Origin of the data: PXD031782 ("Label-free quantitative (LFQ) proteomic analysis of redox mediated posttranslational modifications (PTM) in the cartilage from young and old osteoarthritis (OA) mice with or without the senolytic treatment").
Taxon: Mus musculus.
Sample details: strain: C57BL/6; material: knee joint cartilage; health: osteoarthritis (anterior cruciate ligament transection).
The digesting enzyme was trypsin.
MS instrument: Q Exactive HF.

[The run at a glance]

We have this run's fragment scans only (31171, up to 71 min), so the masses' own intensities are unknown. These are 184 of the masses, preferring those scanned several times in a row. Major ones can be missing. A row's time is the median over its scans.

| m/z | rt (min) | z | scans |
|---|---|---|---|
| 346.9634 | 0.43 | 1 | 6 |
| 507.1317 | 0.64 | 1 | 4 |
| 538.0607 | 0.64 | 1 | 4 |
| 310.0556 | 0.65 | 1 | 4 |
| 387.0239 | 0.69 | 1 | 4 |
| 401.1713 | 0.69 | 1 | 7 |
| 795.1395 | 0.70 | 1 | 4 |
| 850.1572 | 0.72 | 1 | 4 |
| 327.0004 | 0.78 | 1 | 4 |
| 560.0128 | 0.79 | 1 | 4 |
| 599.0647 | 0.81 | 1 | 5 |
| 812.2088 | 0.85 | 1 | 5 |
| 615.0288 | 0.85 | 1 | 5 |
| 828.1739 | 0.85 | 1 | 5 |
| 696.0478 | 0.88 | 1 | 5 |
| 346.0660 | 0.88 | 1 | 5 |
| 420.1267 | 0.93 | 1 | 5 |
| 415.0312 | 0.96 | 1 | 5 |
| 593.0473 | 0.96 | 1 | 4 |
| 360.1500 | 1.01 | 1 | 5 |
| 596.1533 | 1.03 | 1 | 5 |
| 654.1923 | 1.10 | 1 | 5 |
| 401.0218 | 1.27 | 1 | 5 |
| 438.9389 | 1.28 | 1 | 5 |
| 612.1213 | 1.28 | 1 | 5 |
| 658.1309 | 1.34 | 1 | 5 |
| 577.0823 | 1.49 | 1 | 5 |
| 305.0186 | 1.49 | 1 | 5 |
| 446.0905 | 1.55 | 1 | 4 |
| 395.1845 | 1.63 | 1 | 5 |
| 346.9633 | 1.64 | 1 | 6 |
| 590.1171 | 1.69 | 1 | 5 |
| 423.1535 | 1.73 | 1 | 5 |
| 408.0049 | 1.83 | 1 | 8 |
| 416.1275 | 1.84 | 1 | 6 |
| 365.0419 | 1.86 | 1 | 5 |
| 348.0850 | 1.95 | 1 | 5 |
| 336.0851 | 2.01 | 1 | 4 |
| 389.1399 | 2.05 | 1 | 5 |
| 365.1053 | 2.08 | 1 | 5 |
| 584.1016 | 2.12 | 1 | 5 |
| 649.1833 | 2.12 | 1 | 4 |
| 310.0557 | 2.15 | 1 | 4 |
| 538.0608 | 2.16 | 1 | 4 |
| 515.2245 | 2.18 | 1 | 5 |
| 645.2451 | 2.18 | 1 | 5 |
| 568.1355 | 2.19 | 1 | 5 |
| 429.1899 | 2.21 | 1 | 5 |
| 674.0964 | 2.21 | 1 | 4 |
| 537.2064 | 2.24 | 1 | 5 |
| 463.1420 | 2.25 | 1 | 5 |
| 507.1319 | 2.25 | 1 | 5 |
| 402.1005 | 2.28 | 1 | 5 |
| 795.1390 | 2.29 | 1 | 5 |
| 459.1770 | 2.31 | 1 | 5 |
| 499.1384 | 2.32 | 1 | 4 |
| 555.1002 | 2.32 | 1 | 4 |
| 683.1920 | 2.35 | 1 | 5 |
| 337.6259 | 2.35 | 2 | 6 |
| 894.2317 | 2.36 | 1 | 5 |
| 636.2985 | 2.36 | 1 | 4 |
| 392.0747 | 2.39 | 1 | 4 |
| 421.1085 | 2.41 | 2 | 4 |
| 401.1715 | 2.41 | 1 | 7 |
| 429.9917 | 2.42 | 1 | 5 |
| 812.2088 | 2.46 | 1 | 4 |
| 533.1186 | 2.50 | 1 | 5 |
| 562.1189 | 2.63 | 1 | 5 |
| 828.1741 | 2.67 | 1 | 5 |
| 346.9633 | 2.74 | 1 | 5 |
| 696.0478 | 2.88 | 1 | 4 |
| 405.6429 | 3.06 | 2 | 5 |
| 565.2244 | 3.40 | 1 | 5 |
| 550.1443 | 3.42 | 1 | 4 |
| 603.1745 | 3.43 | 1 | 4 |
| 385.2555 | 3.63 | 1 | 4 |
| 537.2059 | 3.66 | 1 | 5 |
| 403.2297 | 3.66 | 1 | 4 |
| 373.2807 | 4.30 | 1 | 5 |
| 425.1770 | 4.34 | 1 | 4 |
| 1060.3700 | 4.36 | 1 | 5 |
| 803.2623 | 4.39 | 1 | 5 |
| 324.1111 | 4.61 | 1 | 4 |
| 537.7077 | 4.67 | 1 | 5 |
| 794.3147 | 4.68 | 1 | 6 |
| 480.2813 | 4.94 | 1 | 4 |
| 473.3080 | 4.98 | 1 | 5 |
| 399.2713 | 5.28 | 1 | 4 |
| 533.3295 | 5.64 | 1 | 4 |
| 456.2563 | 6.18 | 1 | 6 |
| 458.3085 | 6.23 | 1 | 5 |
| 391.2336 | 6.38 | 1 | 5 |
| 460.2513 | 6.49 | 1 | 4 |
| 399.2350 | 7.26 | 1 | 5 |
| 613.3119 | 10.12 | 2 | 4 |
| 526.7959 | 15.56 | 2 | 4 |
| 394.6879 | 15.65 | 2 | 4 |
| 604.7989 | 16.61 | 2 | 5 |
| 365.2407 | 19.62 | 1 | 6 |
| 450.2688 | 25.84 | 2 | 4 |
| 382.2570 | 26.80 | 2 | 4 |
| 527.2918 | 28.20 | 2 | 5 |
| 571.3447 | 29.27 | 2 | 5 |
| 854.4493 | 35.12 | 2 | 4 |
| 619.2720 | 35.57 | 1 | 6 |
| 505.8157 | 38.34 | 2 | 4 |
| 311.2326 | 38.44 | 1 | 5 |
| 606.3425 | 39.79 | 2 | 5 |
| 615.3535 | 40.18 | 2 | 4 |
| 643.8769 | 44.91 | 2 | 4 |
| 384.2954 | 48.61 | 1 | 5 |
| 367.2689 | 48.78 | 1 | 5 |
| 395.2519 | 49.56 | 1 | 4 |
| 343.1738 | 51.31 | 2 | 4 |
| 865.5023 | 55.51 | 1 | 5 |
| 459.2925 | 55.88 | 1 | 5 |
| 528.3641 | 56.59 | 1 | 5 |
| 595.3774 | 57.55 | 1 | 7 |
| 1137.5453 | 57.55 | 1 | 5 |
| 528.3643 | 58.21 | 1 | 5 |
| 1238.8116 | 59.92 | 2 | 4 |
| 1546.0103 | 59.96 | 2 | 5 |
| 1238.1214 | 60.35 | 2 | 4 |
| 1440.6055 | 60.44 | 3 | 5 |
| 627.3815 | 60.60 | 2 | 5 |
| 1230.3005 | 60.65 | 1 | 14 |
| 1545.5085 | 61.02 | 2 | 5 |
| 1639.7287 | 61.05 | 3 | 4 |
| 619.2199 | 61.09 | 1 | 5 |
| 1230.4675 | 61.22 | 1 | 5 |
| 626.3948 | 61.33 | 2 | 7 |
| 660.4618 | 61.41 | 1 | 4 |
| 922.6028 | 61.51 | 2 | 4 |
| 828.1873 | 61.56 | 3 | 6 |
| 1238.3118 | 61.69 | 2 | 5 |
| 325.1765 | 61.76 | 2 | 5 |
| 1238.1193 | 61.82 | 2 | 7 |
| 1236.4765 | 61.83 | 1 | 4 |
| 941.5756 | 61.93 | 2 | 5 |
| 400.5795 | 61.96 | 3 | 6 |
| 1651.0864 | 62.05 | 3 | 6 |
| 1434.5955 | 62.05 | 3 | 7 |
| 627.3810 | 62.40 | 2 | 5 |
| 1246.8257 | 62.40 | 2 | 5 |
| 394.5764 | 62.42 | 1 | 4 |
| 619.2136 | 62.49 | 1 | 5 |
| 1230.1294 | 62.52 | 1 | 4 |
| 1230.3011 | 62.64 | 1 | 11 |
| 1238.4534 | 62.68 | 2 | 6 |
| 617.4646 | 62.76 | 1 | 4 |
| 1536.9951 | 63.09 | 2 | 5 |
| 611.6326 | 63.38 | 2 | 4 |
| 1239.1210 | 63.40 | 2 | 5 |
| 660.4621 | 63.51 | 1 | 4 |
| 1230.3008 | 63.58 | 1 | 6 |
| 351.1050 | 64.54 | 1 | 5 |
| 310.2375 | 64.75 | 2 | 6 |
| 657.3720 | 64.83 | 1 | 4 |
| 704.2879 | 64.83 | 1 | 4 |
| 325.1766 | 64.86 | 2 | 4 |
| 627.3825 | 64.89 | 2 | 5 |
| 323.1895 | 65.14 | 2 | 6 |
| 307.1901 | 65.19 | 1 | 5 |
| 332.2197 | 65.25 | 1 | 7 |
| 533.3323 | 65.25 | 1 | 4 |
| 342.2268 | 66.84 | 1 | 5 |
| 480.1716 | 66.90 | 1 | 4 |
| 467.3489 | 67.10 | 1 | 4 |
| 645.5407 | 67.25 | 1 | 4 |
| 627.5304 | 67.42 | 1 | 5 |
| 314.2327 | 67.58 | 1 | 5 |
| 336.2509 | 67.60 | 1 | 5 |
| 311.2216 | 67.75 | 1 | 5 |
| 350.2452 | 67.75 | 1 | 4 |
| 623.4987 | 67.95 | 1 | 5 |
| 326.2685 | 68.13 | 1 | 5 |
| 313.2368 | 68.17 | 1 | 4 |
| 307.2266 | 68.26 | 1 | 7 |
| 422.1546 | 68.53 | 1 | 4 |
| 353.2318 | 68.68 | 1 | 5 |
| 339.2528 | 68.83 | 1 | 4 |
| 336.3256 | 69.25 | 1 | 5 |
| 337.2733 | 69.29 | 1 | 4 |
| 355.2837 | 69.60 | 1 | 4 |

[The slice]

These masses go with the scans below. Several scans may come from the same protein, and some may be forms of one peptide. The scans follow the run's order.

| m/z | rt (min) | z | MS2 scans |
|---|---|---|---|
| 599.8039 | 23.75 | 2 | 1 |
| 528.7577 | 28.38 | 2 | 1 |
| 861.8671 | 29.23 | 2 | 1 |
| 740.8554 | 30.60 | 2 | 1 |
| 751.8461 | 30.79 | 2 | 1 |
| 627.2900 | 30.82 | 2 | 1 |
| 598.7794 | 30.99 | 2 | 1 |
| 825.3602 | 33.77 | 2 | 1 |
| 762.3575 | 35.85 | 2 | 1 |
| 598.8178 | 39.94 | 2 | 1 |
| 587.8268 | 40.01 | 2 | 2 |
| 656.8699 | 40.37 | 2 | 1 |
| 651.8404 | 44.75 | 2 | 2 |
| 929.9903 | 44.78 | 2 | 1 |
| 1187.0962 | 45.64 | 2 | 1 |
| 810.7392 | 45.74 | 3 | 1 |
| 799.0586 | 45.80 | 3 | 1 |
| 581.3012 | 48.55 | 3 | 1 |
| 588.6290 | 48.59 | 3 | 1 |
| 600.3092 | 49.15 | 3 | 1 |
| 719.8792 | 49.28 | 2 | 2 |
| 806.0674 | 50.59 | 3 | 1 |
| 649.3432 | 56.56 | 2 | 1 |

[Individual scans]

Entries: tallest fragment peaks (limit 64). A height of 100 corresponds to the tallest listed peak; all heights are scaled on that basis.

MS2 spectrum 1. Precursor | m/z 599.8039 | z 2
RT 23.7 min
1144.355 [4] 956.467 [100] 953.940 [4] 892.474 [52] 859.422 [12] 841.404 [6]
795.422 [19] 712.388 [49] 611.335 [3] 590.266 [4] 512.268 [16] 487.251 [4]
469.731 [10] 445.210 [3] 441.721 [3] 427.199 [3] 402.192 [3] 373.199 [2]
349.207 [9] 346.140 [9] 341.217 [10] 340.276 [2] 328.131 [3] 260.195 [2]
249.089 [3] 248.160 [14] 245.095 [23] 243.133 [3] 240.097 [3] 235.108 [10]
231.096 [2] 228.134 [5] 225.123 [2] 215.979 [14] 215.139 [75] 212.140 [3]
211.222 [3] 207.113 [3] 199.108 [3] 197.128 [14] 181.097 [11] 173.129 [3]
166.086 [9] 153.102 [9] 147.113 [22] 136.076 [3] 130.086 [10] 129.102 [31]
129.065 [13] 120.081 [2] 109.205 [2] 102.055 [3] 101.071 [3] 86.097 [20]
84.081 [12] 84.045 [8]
Putative IDs:
  EIPM[Oxidation]TVYTTK [0.99]
Marked peaks: 147.113 y1, 248.160 y2, 349.207 y3, 512.268 y4, 611.335 y5, 712.388 y6, 859.422 y7, 956.467 y8, 243.133 b2, 129.102 y1-H2O, 130.086 y1-NH3, 795.422 y7-CH4SO, 841.404 y7-H2O, 892.474 y8-CH4SO, 469.731 y8-H2O++, 225.123 b2-H2O, 102.055 a1, 215.139 a2, 245.095 int PM[Oxidation], 249.089 int M[Oxidation]T, 328.131 int PM[Oxidation]T-H2O, 346.140 int PM[Oxidation]T, 445.210 int PM[Oxidation]TV, 84.045 Imm-E-H2O, 84.081 Imm-K-NH3, 86.097 Imm-L/I, 136.076 Imm-Y

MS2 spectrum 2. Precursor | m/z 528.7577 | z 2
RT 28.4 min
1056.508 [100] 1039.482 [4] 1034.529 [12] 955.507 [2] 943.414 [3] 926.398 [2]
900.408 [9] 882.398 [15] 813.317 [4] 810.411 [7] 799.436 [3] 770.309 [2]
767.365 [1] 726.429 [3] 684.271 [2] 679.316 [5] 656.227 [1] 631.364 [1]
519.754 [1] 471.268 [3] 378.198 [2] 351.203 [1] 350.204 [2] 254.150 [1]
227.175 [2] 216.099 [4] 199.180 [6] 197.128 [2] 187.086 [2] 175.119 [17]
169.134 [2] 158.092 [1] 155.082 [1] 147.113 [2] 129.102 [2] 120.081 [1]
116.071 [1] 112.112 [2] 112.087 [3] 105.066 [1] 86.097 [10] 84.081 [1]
Putative IDs:
  LLEFQNDR and a sodium ion in place of a proton (+21.982 Da), position not fixed by the fragments [0.90]
Marked peaks: 175.119 y1, 679.316 y5, 227.175 b2, 378.198 b3, 767.365 b6, 882.398 b7, 158.092 y1-NH3, 813.317 y6-NH3, 926.398 y7-NH3, 199.180 a2, 350.204 a3, 519.754 precursor-H2O++, 1056.508 precursor, 86.097 Imm-L/I, 112.087 Imm-R-NH3, 120.081 Imm-F

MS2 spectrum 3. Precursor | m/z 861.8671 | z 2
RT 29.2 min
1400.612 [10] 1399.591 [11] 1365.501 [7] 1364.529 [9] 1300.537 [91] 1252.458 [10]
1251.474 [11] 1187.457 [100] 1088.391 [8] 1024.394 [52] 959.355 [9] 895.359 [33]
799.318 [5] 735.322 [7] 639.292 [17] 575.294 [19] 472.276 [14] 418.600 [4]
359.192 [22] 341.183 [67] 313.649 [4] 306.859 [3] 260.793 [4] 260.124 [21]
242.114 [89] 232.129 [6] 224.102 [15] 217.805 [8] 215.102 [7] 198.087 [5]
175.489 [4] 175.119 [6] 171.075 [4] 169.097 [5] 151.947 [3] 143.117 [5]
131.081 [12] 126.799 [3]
Putative IDs:
  [Carbamidomethyl]-TTVLYEC[Carbamidomethyl]C[Carbamidomethyl]P[Oxidation]GYMR [0.60]
  [Carbamidomethyl]-TTVLYEC[Carbamidomethyl]C[Carbamidomethyl]PGYM[Oxidation]R [0.15]
  something else [0.25]
Positional isomers that this scan does not fully resolve.
Marked peaks under the best match: 175.119 y1, 639.292 y5, 799.318 y6, 959.355 y7, 1088.391 y8, 1251.474 y9, 1364.529 y10, 260.124 b2, 359.192 b3, 472.276 b4, 242.114 b2-H2O, 341.183 b3-H2O, 131.081 a1, 232.129 a2, 171.075 int P[Oxidation]G

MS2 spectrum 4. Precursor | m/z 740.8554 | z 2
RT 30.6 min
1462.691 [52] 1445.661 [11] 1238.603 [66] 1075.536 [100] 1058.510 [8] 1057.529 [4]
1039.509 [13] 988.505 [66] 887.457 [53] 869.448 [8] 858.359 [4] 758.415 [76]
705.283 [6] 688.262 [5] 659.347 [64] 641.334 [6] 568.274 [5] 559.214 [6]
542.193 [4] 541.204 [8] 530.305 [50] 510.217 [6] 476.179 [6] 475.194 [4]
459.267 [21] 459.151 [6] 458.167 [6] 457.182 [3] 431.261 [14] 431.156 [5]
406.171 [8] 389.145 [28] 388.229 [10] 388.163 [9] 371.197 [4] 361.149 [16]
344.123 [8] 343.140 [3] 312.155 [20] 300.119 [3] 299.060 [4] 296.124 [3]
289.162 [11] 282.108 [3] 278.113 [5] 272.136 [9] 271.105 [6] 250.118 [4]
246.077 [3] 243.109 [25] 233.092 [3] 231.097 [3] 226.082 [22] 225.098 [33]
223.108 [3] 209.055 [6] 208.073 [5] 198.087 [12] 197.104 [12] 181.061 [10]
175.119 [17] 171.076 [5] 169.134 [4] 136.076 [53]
Putative IDs:
  QNYSTEVEAAVNR [0.99]
Marked peaks: 175.119 y1, 289.162 y2, 388.229 y3, 459.267 y4, 530.305 y5, 659.347 y6, 758.415 y7, 887.457 y8, 988.505 y9, 1075.536 y10, 1238.603 y11, 243.109 b2, 406.171 b3, 272.136 y2-NH3, 641.334 y6-H2O, 869.448 y8-H2O, 1057.529 y10-H2O, 1058.510 y10-NH3, 225.098 b2-H2O, 226.082 b2-NH3, 388.163 b3-H2O, 389.145 b3-NH3, 475.194 b4-H2O, 476.179 b4-NH3, 705.283 b6-H2O, 231.097 int TE, 250.118 int NY-CO, 278.113 int NY, 136.076 Imm-Y

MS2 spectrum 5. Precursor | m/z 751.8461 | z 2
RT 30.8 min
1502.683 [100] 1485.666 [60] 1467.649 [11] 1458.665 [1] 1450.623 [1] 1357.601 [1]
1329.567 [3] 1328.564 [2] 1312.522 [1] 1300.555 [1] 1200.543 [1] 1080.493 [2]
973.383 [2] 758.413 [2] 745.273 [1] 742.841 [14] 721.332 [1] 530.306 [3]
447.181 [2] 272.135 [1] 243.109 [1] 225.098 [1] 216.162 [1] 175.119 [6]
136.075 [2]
Putative IDs:
  QNYSTEVEAAVNR with a sodium ion in place of a proton (+21.982 Da); the site is not settled [0.40]
  something else [0.60]
Marked peaks: 175.119 y1, 530.306 y5, 758.413 y7, 243.109 b2, 745.273 b6, 973.383 b8, 1328.564 b12, 272.135 y2-NH3, 1080.493 y10-NH3, 1357.601 y12-NH3, 225.098 b2-H2O, 742.841 precursor-H2O++, 1502.683 precursor, 136.075 Imm-Y, 1329.567 b12 isotope

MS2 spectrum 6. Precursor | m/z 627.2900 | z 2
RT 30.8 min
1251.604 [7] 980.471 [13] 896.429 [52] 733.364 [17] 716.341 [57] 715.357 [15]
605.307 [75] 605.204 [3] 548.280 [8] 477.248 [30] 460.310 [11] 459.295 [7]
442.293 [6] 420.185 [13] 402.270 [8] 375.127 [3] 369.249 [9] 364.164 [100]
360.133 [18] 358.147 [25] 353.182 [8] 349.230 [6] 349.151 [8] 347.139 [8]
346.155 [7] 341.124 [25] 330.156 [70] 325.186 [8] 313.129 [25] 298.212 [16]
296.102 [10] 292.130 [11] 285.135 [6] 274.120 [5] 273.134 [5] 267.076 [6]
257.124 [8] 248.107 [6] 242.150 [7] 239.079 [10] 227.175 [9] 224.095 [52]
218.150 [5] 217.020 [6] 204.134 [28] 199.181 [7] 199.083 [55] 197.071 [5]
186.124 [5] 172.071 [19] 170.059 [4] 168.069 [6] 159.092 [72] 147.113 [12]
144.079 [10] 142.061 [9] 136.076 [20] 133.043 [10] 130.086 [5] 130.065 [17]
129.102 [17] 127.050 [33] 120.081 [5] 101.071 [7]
Putative IDs:
  [Carbamidomethyl]-NWYQGAIC[Carbamidomethyl]GK [0.85]
  something else [0.15]
Marked peaks: 147.113 y1, 204.134 y2, 364.164 y3, 477.248 y4, 548.280 y5, 605.307 y6, 733.364 y7, 896.429 y8, 172.071 b1, 358.147 b2, 129.102 y1-H2O, 130.086 y1-NH3, 186.124 y2-H2O, 346.155 y3-H2O, 347.139 y3-NH3, 716.341 y7-NH3, 341.124 b2-NH3, 144.079 a1, 330.156 a2, 242.150 int GAI, 257.124 int QGA, 274.120 int IC[Carbamidomethyl], 292.130 int YQ, 349.151 int YQG, 420.185 int YQGA, 101.071 Imm-Q, 133.043 Imm-C(cam), 136.076 Imm-Y, 159.092 Imm-W

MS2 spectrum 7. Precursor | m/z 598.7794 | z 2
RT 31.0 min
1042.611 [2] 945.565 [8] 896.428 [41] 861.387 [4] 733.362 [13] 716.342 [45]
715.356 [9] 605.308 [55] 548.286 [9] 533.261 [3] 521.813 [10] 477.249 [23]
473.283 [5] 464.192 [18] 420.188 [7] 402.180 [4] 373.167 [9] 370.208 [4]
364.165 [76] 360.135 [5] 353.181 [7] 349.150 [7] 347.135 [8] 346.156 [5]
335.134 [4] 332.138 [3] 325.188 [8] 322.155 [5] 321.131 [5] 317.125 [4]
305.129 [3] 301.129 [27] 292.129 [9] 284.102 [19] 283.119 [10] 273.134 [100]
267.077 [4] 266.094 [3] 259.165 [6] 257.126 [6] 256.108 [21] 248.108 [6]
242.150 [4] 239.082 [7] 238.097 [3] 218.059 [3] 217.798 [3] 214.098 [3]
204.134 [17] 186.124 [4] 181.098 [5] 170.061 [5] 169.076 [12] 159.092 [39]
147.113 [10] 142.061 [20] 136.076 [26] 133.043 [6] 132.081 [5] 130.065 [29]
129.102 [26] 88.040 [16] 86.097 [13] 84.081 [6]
Relative to scan 6, this peptide measures about 57.02 Da lighter. Recurring here: scan 6's y1, y2, y3, y4, y5, y6, y7 and y8. Moved by the same mass: that scan's b2 to 301.129.
Putative IDs:
  NWYQGAIC[Carbamidomethyl]GK [0.99]
Marked peaks: 147.113 y1, 204.134 y2, 364.165 y3, 477.249 y4, 548.286 y5, 605.308 y6, 733.362 y7, 896.428 y8, 301.129 b2, 464.192 b3, 129.102 y1-H2O, 186.124 y2-H2O, 346.156 y3-H2O, 347.135 y3-NH3, 716.342 y7-NH3, 283.119 b2-H2O, 284.102 b2-NH3, 273.134 a2, 218.059 int C[Carbamidomethyl]G, 242.150 int GAI, 257.126 int QGA, 292.129 int YQ, 349.150 int YQG, 370.208 int QGAI, 402.180 int GAIC[Carbamidomethyl], 420.188 int YQGA, 84.081 Imm-K-NH3, 86.097 Imm-L/I, 133.043 Imm-C(cam), 136.076 Imm-Y, 159.092 Imm-W

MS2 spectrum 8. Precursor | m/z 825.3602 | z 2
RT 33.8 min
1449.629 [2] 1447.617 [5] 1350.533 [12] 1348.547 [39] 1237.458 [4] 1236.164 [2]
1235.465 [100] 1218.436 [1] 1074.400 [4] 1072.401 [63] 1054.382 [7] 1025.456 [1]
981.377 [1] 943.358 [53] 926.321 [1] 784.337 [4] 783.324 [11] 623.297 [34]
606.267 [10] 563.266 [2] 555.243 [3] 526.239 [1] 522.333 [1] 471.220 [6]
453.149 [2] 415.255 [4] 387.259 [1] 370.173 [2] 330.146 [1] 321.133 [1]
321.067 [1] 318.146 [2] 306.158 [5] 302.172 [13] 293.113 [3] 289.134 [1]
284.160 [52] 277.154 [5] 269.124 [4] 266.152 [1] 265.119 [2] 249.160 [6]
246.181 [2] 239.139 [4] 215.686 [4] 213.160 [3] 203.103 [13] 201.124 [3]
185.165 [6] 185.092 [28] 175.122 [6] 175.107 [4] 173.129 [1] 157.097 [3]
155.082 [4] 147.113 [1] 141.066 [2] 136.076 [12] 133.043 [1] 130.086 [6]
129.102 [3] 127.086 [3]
Putative IDs:
  TTVLYEC[Carbamidomethyl]C[Carbamidomethyl]PGYMR [0.99]
Marked peaks: 306.158 y2, 526.239 y4, 623.297 y5, 783.324 y6, 943.358 y7, 1072.401 y8, 1235.465 y9, 1348.547 y10, 1447.617 y11, 203.103 b2, 302.172 b3, 415.255 b4, 289.134 y2-NH3, 606.267 y5-NH3, 1054.382 y8-H2O, 1218.436 y9-NH3, 185.092 b2-H2O, 284.160 b3-H2O, 175.107 a2, 387.259 a4, 127.086 int PG-CO, 155.082 int PG, 173.129 int TV-CO, 185.165 int VL-CO, 201.124 int TV, 213.160 int VL, 249.160 int LY-CO, 265.119 int YE-CO, 277.154 int LY, 293.113 int YE, 318.146 int PGY, 321.067 int C[Carbamidomethyl]C[Carbamidomethyl], 133.043 Imm-C(cam), 136.076 Imm-Y

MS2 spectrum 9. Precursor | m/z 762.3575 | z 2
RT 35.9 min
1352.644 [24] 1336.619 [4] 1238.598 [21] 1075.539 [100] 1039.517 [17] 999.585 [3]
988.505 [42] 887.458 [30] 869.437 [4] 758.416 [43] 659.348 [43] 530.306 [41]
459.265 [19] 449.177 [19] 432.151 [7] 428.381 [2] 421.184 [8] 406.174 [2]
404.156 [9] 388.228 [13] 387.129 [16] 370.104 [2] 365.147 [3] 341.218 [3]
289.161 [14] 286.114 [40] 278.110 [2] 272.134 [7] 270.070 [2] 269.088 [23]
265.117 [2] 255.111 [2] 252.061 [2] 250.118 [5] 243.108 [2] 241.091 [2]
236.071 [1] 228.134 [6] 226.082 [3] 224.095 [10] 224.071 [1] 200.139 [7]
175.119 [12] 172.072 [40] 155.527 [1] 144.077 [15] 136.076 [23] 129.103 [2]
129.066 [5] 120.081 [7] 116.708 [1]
Relative to scan 4, this peptide measures about 43.00 Da heavier. Recurring here: that scan's y4, y5, y6, y7, y8, y9, y10 and y11. Moved by the same mass: scan 4's b2 to 286.114, b3 to 449.177.
Putative IDs:
  [Carbamyl]-QNYSTEVEAAVNR [0.90]
Marked peaks: 175.119 y1, 289.161 y2, 388.228 y3, 459.265 y4, 530.306 y5, 659.348 y6, 758.416 y7, 887.458 y8, 988.505 y9, 1075.539 y10, 1238.598 y11, 1352.644 y12, 172.072 b1, 286.114 b2, 449.177 b3, 272.134 y2-NH3, 269.088 b2-NH3, 432.151 b3-NH3, 144.077 a1, 421.184 a3, 365.147 int NYS, 136.076 Imm-Y

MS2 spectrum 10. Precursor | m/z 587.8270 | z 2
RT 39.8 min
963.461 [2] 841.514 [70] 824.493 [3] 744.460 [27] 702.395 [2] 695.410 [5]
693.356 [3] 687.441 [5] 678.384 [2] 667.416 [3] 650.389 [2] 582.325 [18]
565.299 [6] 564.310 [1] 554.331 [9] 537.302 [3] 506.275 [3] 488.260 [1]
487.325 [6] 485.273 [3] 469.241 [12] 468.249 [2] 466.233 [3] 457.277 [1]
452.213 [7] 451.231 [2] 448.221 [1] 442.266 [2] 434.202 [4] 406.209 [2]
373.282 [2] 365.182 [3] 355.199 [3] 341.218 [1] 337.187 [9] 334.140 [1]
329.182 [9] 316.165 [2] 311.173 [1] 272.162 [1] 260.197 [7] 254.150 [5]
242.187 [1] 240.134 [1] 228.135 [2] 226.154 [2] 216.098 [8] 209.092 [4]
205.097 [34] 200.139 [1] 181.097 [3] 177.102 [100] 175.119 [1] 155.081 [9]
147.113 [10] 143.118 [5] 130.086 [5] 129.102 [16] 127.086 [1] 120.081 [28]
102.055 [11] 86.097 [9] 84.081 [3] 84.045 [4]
Putative IDs:
  GFEPGVTNILK [0.99]
Marked peaks: 147.113 y1, 260.197 y2, 373.282 y3, 487.325 y4, 687.441 y6, 744.460 y7, 841.514 y8, 205.097 b2, 334.140 b3, 129.102 y1-H2O, 130.086 y1-NH3, 242.187 y2-H2O, 824.493 y8-NH3, 177.102 a2, 127.086 int PG-CO, 155.081 int PG, 200.139 int NI-CO, 216.098 int TN, 228.135 int NI, 254.150 int PGV, 311.173 int TNI-H2O, 329.182 int TNI, 341.218 int NIL, 355.199 int PGVT, 442.266 int TNIL, 469.241 int PGVTN, 582.325 int PGVTNI, 84.045 Imm-E-H2O, 84.081 Imm-K-NH3, 86.097 Imm-L/I, 102.055 Imm-E, 120.081 Imm-F

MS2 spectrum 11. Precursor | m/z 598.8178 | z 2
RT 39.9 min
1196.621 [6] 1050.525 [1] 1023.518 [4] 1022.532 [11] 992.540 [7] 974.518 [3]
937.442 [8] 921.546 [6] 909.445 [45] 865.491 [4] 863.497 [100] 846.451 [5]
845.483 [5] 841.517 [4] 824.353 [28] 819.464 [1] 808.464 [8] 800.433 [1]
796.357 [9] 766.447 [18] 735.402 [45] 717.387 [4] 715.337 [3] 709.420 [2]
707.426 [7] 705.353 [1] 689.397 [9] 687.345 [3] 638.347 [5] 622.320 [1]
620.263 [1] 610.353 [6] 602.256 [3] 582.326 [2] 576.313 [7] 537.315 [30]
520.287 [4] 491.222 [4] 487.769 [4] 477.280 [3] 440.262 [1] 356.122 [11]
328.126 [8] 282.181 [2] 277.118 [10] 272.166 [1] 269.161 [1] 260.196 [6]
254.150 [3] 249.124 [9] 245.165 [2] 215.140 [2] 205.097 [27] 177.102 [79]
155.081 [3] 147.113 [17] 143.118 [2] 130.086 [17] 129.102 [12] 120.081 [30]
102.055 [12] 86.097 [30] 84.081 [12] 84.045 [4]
Putative IDs: unknown

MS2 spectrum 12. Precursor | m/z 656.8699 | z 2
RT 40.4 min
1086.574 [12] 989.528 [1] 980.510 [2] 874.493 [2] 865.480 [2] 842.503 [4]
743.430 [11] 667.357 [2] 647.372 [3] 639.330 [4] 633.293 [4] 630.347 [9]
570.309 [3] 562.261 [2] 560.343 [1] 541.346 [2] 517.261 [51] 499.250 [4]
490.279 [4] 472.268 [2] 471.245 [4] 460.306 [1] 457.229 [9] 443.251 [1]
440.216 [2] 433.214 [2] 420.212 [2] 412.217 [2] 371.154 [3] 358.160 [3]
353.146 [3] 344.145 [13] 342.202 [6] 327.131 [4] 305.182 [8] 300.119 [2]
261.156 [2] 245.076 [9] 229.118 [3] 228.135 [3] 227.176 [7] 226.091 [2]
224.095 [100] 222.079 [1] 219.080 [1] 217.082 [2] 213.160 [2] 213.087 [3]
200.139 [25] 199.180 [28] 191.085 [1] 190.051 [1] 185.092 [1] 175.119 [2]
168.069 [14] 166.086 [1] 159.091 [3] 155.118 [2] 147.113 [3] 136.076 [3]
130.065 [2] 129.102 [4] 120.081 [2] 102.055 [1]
Putative IDs:
  LIDEVLIPDSAK [0.99]
Marked peaks: 147.113 y1, 305.182 y3, 420.212 y4, 517.261 y5, 630.347 y6, 743.430 y7, 842.503 y8, 1086.574 y10, 227.176 b2, 342.202 b3, 471.245 b4, 570.309 b5, 129.102 y1-H2O, 200.139 y2-H2O, 499.250 y5-H2O, 199.180 a2, 443.251 a4, 300.119 int PDS, 344.145 int DEV, 358.160 int IDE, 371.154 int PDSA, 457.229 int IDEV, 102.055 Imm-E

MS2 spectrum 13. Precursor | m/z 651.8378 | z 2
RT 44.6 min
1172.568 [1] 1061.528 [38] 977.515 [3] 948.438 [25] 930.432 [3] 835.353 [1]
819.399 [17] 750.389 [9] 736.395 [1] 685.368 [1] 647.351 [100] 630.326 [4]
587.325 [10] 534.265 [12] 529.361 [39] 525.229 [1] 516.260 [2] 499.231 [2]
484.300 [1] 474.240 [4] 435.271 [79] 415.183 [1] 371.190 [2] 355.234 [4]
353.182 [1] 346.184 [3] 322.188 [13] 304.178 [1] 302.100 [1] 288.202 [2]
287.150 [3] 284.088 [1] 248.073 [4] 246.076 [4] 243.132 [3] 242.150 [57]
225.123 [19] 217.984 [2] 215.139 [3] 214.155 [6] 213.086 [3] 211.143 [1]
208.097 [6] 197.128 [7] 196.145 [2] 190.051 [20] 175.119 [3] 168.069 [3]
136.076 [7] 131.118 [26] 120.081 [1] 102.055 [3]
Putative IDs:
  IQIEGDPDFRL [0.99]
Marked peaks: 288.202 y2, 435.271 y3, 647.351 y5, 819.399 y7, 948.438 y8, 1061.528 y9, 242.150 b2, 355.234 b3, 630.326 y5-NH3, 930.432 y8-H2O, 1172.568 y10-NH3, 225.123 b2-NH3, 214.155 a2, 213.086 int DP, 215.139 int IE-CO, 243.132 int IE, 284.088 int EGD-H2O, 302.100 int EGD, 304.178 int FR, 353.182 int QIE-H2O, 371.190 int QIE, 415.183 int IEGD, 516.260 int PDFR, 102.055 Imm-E, 120.081 Imm-F

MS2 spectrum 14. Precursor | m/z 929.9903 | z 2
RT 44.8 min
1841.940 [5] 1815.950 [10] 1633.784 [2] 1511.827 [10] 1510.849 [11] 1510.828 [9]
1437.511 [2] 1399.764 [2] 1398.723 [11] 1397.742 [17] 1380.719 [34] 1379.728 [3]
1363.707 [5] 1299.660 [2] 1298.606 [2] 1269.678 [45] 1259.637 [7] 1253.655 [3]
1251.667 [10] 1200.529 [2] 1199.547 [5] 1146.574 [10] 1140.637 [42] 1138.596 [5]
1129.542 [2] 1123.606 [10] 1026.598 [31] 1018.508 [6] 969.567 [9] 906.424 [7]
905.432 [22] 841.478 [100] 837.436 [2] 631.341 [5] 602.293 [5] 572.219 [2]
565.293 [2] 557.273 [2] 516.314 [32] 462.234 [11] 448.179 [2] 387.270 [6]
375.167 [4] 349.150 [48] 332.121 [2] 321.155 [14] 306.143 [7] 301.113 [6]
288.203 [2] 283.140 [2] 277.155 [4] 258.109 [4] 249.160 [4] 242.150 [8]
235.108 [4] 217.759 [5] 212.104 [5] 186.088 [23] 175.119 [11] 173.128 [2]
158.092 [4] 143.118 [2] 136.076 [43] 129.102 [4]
Putative IDs:
  [Carbamyl]-AAYLQENGKPLDEVLR [0.80]
  something else [0.20]
Marked peaks: 175.119 y1, 288.203 y2, 387.270 y3, 516.314 y4, 631.341 y5, 841.478 y7, 969.567 y8, 1026.598 y9, 1140.637 y10, 1269.678 y11, 1397.742 y12, 1510.828 y13, 186.088 b2, 349.150 b3, 462.234 b4, 1123.606 y10-NH3, 1251.667 y11-H2O, 1379.728 y12-H2O, 1380.719 y12-NH3, 158.092 a2, 321.155 a3, 235.108 int AY, 242.150 int LQ, 249.160 int YL-CO, 258.109 int QE, 277.155 int YL, 301.113 int ENG, 136.076 Imm-Y, 1511.827 y13 isotope

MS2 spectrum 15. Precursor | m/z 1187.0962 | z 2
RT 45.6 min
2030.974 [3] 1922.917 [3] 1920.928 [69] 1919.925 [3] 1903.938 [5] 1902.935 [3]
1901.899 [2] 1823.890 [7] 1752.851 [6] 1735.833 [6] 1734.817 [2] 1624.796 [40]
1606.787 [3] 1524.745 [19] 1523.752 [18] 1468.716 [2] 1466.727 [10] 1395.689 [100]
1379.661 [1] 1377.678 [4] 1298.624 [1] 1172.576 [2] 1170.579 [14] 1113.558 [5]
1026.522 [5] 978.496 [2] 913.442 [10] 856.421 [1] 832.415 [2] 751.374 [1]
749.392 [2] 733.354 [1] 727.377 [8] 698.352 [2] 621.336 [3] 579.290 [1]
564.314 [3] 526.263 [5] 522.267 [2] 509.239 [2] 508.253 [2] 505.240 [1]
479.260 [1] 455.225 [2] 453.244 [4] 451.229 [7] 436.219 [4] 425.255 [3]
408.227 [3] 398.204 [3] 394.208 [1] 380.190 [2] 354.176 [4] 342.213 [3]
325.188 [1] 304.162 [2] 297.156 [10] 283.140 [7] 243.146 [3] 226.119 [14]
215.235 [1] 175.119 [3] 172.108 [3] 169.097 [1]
Putative IDs:
  VAGPQPAQTGAPQGSLGEYLFER [0.99]
Marked peaks: 175.119 y1, 304.162 y2, 451.229 y3, 564.314 y4, 727.377 y5, 856.421 y6, 913.442 y7, 1026.522 y8, 1113.558 y9, 1170.579 y10, 1395.689 y12, 698.352 y12++, 1466.727 y13, 1523.752 y14, 1624.796 y15, 1752.851 y16, 1823.890 y17, 1920.928 y18, 325.188 b4, 453.244 b5, 621.336 b7, 749.392 b8, 978.496 b11, 1377.678 y12-H2O, 1606.787 y15-H2O, 1735.833 y16-NH3, 1902.935 y18-H2O, 436.219 b5-NH3, 169.097 int PA, 226.119 int PQ, 283.140 int GPQ, 297.156 int QPA, 354.176 int AGPQ, 380.190 int GPQP, 394.208 int PQPA, 398.204 int PAQT, 455.225 int PAQTG, 522.267 int PQPAQ, 526.263 int PAQTGA, 1524.745 y14 isotope, 1903.938 y18-H2O isotope

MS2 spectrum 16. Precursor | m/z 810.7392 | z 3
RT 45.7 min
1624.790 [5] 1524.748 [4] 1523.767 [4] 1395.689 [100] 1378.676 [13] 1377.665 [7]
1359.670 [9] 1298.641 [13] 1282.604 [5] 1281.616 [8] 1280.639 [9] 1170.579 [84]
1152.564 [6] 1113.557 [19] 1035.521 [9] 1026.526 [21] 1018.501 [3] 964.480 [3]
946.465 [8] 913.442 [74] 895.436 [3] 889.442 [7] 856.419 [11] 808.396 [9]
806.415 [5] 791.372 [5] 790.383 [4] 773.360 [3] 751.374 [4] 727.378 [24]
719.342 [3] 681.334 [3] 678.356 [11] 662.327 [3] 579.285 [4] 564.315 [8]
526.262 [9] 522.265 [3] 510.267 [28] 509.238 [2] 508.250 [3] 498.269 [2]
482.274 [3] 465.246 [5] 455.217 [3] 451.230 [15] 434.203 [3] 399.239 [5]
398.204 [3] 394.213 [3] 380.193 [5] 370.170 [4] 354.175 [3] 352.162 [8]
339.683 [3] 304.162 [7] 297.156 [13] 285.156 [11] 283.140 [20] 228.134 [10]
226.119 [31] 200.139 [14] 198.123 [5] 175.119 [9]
Relative to scan 15, the neutral mass is about 57.02 Da heavier. Shared peaks include that scan's y5, y6, y7, y8, y9, y10, y12 and y15. Moved by the same mass: scan 15's b5 to 510.267, b7 to 678.356, b8 to 806.415, b11 to 1035.521.
Putative IDs:
  [Carbamidomethyl]-VAGPQPAQTGAPQGSLGEYLFER [0.70]
  something else [0.30]
Marked peaks: 175.119 y1, 304.162 y2, 451.230 y3, 226.119 y3++, 564.315 y4, 727.378 y5, 856.419 y6, 913.442 y7, 1026.526 y8, 1113.557 y9, 1170.579 y10, 1298.641 y11, 1395.689 y12, 1624.790 y15, 228.134 b2, 285.156 b3, 510.267 b5, 678.356 b7, 806.415 b8, 964.480 b10, 1035.521 b11, 434.203 y3-NH3, 895.436 y7-H2O, 1152.564 y10-H2O, 1281.616 y11-NH3, 1378.676 y12-NH3, 1018.501 b11-NH3, 200.139 a2, 482.274 a5, 283.140 int GPQ, 297.156 int QPA, 354.175 int AGPQ, 370.170 int PQGS, 380.193 int GPQP, 398.204 int PAQT, 522.265 int PQPAQ, 526.262 int PAQTGA

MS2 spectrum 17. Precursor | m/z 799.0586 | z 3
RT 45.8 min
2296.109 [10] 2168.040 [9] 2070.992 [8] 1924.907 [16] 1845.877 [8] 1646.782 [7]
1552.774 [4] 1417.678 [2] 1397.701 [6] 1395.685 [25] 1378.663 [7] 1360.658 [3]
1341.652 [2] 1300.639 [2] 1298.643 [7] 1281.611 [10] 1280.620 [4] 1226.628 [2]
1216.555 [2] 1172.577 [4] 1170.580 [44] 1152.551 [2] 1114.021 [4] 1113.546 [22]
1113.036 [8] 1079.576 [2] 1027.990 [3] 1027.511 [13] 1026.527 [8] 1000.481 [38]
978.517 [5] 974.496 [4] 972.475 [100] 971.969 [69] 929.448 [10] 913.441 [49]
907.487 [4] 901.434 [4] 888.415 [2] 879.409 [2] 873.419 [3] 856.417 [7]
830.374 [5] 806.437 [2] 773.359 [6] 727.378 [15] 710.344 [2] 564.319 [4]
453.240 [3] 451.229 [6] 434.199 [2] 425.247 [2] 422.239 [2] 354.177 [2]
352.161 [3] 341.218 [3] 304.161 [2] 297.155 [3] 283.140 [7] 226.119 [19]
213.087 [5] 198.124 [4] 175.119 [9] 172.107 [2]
Putative IDs: unidentified

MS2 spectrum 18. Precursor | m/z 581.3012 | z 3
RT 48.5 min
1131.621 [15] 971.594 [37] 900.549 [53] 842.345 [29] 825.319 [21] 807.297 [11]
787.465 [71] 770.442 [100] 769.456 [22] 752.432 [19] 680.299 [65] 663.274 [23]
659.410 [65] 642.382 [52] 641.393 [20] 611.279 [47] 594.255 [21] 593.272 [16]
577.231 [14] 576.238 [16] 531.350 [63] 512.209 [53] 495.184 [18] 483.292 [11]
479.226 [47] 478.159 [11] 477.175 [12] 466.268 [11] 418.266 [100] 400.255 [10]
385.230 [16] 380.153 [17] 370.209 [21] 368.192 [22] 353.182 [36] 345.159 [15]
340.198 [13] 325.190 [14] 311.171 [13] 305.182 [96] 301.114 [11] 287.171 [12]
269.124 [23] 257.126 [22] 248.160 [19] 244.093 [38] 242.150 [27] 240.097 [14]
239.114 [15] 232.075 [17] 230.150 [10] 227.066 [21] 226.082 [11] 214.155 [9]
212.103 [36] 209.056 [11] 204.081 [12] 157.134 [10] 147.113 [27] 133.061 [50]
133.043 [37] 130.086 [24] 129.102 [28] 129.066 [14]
Putative IDs:
  DQGPNVC[Carbamidomethyl]ALQQILGTK [0.98]
Marked peaks: 147.113 y1, 248.160 y2, 305.182 y3, 418.266 y4, 531.350 y5, 659.410 y6, 787.465 y7, 900.549 y8, 971.594 y9, 1131.621 y10, 244.093 b2, 301.114 b3, 512.209 b5, 611.279 b6, 842.345 b8, 129.102 y1-H2O, 130.086 y1-NH3, 230.150 y2-H2O, 287.171 y3-H2O, 400.255 y4-H2O, 641.393 y6-H2O, 642.382 y6-NH3, 769.456 y7-H2O, 770.442 y7-NH3, 385.230 y7-H2O++, 226.082 b2-H2O, 227.066 b2-NH3, 380.153 b4-H2O, 495.184 b5-NH3, 593.272 b6-H2O, 594.255 b6-NH3, 825.319 b8-NH3, 204.081 int C[Carbamidomethyl]A-CO, 212.103 int PN, 214.155 int LQ-CO, 232.075 int C[Carbamidomethyl]A, 242.150 int LQ, 257.126 int QQ, 269.124 int GPN, 311.171 int PNV, 345.159 int C[Carbamidomethyl]AL, 368.192 int GPNV, 370.209 int LQQ, 483.292 int LQQI, 133.043 Imm-C(cam)

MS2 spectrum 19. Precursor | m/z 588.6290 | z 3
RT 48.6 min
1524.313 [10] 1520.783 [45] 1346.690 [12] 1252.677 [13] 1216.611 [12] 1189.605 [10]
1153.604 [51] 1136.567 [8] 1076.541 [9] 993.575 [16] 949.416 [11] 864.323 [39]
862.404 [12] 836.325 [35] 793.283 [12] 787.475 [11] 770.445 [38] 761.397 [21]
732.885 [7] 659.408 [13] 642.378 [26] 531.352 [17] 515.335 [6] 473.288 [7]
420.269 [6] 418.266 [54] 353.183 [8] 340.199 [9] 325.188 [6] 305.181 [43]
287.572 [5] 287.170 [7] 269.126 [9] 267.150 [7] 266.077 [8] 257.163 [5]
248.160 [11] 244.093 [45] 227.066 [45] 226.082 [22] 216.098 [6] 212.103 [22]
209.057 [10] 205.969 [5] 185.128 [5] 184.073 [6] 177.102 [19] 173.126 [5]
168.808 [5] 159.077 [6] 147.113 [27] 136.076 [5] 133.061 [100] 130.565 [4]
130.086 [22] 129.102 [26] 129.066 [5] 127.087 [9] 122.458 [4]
Putative IDs: no reliable match

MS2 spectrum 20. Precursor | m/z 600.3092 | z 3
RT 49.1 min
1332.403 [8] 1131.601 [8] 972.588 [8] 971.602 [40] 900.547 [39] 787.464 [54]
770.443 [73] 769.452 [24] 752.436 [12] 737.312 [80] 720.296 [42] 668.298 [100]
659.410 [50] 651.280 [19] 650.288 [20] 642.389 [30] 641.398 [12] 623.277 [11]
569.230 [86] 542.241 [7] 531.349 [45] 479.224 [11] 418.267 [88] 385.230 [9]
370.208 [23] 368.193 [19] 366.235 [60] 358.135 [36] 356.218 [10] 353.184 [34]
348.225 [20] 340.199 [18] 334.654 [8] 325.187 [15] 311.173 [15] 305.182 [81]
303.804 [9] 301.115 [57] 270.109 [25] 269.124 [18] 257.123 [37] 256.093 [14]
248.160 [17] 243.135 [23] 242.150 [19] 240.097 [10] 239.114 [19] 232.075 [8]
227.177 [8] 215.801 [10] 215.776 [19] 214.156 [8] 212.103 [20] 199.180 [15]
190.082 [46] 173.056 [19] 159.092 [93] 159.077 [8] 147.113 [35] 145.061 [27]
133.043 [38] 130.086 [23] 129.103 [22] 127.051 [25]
Against scan 18, the neutral mass is about 57.02 Da heavier. Recurring here: that scan's y3, y4, y5, y6, y7, y8, y9 and y10. Moved by the same mass: that scan's b2 to 301.115, b3 to 358.135, b5 to 569.230, b6 to 668.298.
Putative IDs:
  [Carbamidomethyl]-DQGPNVC[Carbamidomethyl]ALQQILGTK [0.90]
Marked peaks: 147.113 y1, 248.160 y2, 305.182 y3, 418.267 y4, 531.349 y5, 659.410 y6, 787.464 y7, 900.547 y8, 971.602 y9, 1131.601 y10, 173.056 b1, 301.115 b2, 358.135 b3, 569.230 b5, 668.298 b6, 129.103 y1-H2O, 130.086 y1-NH3, 641.398 y6-H2O, 642.389 y6-NH3, 769.452 y7-H2O, 770.443 y7-NH3, 385.230 y7-H2O++, 650.288 b6-H2O, 651.280 b6-NH3, 145.061 a1, 159.077 int GT, 199.180 int IL-CO, 212.103 int PN, 214.156 int LQ-CO, 227.177 int IL, 232.075 int C[Carbamidomethyl]A, 242.150 int LQ, 257.123 int QQ, 269.124 int GPN, 311.173 int PNV, 368.193 int GPNV, 370.208 int LQQ, 542.241 int PNVC[Carbamidomethyl]A, 133.043 Imm-C(cam)

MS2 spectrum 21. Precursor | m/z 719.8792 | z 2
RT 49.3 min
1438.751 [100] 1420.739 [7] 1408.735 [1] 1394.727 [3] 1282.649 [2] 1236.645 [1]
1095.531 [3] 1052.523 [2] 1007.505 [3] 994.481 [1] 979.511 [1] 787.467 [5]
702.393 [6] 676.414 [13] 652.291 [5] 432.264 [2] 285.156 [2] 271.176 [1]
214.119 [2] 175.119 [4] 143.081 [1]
Putative IDs:
  AAAITSDLLESLGR + a sodium ion in place of a proton (+21.982 Da) (site open) [0.40]
  something else [0.60]
Marked peaks: 175.119 y1, 787.467 y7, 143.081 b2, 214.119 b3, 652.291 b7, 1007.505 b10, 994.481 y9-NH3, 1095.531 y10-NH3, 979.511 a10, 1438.751 precursor

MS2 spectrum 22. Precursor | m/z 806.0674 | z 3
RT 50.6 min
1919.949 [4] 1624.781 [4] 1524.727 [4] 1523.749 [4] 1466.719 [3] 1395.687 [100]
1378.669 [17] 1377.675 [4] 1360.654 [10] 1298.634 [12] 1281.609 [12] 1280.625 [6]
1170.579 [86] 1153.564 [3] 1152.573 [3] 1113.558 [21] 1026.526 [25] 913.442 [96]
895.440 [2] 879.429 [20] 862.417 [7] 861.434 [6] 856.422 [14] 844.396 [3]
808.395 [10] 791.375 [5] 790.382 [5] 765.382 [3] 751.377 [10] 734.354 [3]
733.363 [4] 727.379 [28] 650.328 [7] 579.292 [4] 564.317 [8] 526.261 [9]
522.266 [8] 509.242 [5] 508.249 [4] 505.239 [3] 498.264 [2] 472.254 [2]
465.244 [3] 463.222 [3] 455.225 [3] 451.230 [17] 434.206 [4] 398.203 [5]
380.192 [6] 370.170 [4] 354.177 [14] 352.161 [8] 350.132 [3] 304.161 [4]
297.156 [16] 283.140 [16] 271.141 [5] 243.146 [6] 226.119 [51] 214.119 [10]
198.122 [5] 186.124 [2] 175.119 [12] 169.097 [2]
Against scan 15, this peptide measures about 43.00 Da heavier. Recurring here: that scan's y6, y7, y8, y9, y10, y12, y13 and y14.
Putative IDs:
  [Carbamyl]-VAGPQPAQTGAPQGSLGEYLFER [0.85]
  something else [0.15]
Marked peaks: 175.119 y1, 304.161 y2, 451.230 y3, 226.119 y3++, 564.317 y4, 727.379 y5, 856.422 y6, 913.442 y7, 1026.526 y8, 1113.558 y9, 1170.579 y10, 1298.634 y11, 1395.687 y12, 1466.719 y13, 1523.749 y14, 214.119 b2, 271.141 b3, 434.206 y3-NH3, 895.440 y7-H2O, 1152.573 y10-H2O, 1280.625 y11-H2O, 1281.609 y11-NH3, 1377.675 y12-H2O, 1378.669 y12-NH3, 186.124 a2, 243.146 a3, 169.097 int PA, 283.140 int GPQ, 297.156 int QPA, 350.132 int GEY, 354.177 int AGPQ, 370.170 int PQGS, 380.192 int GPQP, 398.203 int PAQT, 455.225 int PAQTG, 463.222 int LGEY, 522.266 int PQPAQ, 526.261 int PAQTGA

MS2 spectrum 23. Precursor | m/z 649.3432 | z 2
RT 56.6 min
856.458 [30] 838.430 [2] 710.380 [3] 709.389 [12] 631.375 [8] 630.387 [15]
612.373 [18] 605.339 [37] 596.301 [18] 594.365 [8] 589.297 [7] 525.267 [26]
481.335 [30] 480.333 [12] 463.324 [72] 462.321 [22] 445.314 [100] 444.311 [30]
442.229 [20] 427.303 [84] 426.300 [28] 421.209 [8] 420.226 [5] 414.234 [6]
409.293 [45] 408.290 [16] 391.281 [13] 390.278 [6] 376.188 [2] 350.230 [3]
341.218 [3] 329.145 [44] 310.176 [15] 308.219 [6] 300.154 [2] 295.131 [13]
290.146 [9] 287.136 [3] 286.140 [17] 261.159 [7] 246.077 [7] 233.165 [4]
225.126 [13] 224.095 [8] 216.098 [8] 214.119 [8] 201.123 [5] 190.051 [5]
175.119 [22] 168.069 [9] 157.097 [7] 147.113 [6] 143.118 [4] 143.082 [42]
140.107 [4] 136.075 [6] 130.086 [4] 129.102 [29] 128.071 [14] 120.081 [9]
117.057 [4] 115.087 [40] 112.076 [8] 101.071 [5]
Putative IDs:
  [Carbamyl]-VADIFLASQYK [0.90]
Marked peaks: 147.113 y1, 310.176 y2, 525.267 y4, 596.301 y5, 709.389 y6, 856.458 y7, 143.082 b1, 214.119 b2, 329.145 b3, 442.229 b4, 589.297 b5, 129.102 y1-H2O, 130.086 y1-NH3, 420.226 y3-H2O, 421.209 y3-NH3, 115.087 a1, 414.234 a4, 287.136 int ASQ, 300.154 int ADI, 376.188 int DIF, 101.071 Imm-Q, 120.081 Imm-F, 136.075 Imm-Y

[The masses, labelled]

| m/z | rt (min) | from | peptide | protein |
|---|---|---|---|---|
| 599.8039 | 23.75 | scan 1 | EIPM[Oxidation]TVYTTK | Postn |
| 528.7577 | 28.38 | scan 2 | LLEFQNDR plus a sodium ion in place of a proton (+21.982 Da), site not determined | Ftl1 |
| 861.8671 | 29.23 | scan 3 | [Carbamidomethyl]-TTVLYEC[Carbamidomethyl]C[Carbamidomethyl]P[Oxidation]GYMR (uncertain) | Postn, if the peptide is right |
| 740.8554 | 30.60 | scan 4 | QNYSTEVEAAVNR | Ftl1 |
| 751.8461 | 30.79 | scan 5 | QNYSTEVEAAVNR with a sodium ion in place of a proton (+21.982 Da) (unlocalised) (only a guess) | Ftl1, if the peptide is right |
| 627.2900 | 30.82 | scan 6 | [Carbamidomethyl]-NWYQGAIC[Carbamidomethyl]GK | Postn |
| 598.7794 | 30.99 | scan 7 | NWYQGAIC[Carbamidomethyl]GK | Postn |
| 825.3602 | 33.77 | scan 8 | TTVLYEC[Carbamidomethyl]C[Carbamidomethyl]PGYMR | Postn |
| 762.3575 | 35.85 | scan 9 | [Carbamyl]-QNYSTEVEAAVNR | Ftl1 |
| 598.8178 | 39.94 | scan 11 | unknown | - |
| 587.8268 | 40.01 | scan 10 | GFEPGVTNILK | Postn |
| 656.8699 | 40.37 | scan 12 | LIDEVLIPDSAK | Postn |
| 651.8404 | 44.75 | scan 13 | IQIEGDPDFRL | Postn |
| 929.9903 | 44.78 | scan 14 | [Carbamyl]-AAYLQENGKPLDEVLR (uncertain) | Anxa1, if the peptide is right |
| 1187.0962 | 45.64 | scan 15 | VAGPQPAQTGAPQGSLGEYLFER | Ftl1 |
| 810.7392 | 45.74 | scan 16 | [Carbamidomethyl]-VAGPQPAQTGAPQGSLGEYLFER (uncertain) | Ftl1, if the peptide is right |
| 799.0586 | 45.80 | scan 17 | unknown | - |
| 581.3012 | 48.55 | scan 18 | DQGPNVC[Carbamidomethyl]ALQQILGTK | Postn |
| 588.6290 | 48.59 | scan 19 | unknown | - |
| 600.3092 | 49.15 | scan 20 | [Carbamidomethyl]-DQGPNVC[Carbamidomethyl]ALQQILGTK | Postn |
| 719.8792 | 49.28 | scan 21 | AAAITSDLLESLGR + a sodium ion in place of a proton (+21.982 Da) (site open) (only a guess) | Postn, if the peptide is right |
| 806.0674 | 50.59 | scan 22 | [Carbamyl]-VAGPQPAQTGAPQGSLGEYLFER | Ftl1 |
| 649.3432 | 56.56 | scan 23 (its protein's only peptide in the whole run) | [Carbamyl]-VADIFLASQYK | Plbd1 (rests on one peptide) |

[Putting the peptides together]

- Scans 1, 6, 7, 8, 10, 12, 13, 18 and 20: 7 peptides of Periostin (Postn, Q62009). These scans cover residues 40-55, 64-73, 75-87, 362-373, 578-588, 665-674 and 705-715 of its 838 residues. Scans 3 and 21 may belong here too.
- Scans 2, 4, 9, 15 and 22: 3 peptides of Ferritin light chain 1 (Ftl1, P29391). These scans cover residues 7-19, 66-73 and 155-177 of its 183 residues. Scans 5 and 16 may belong here too.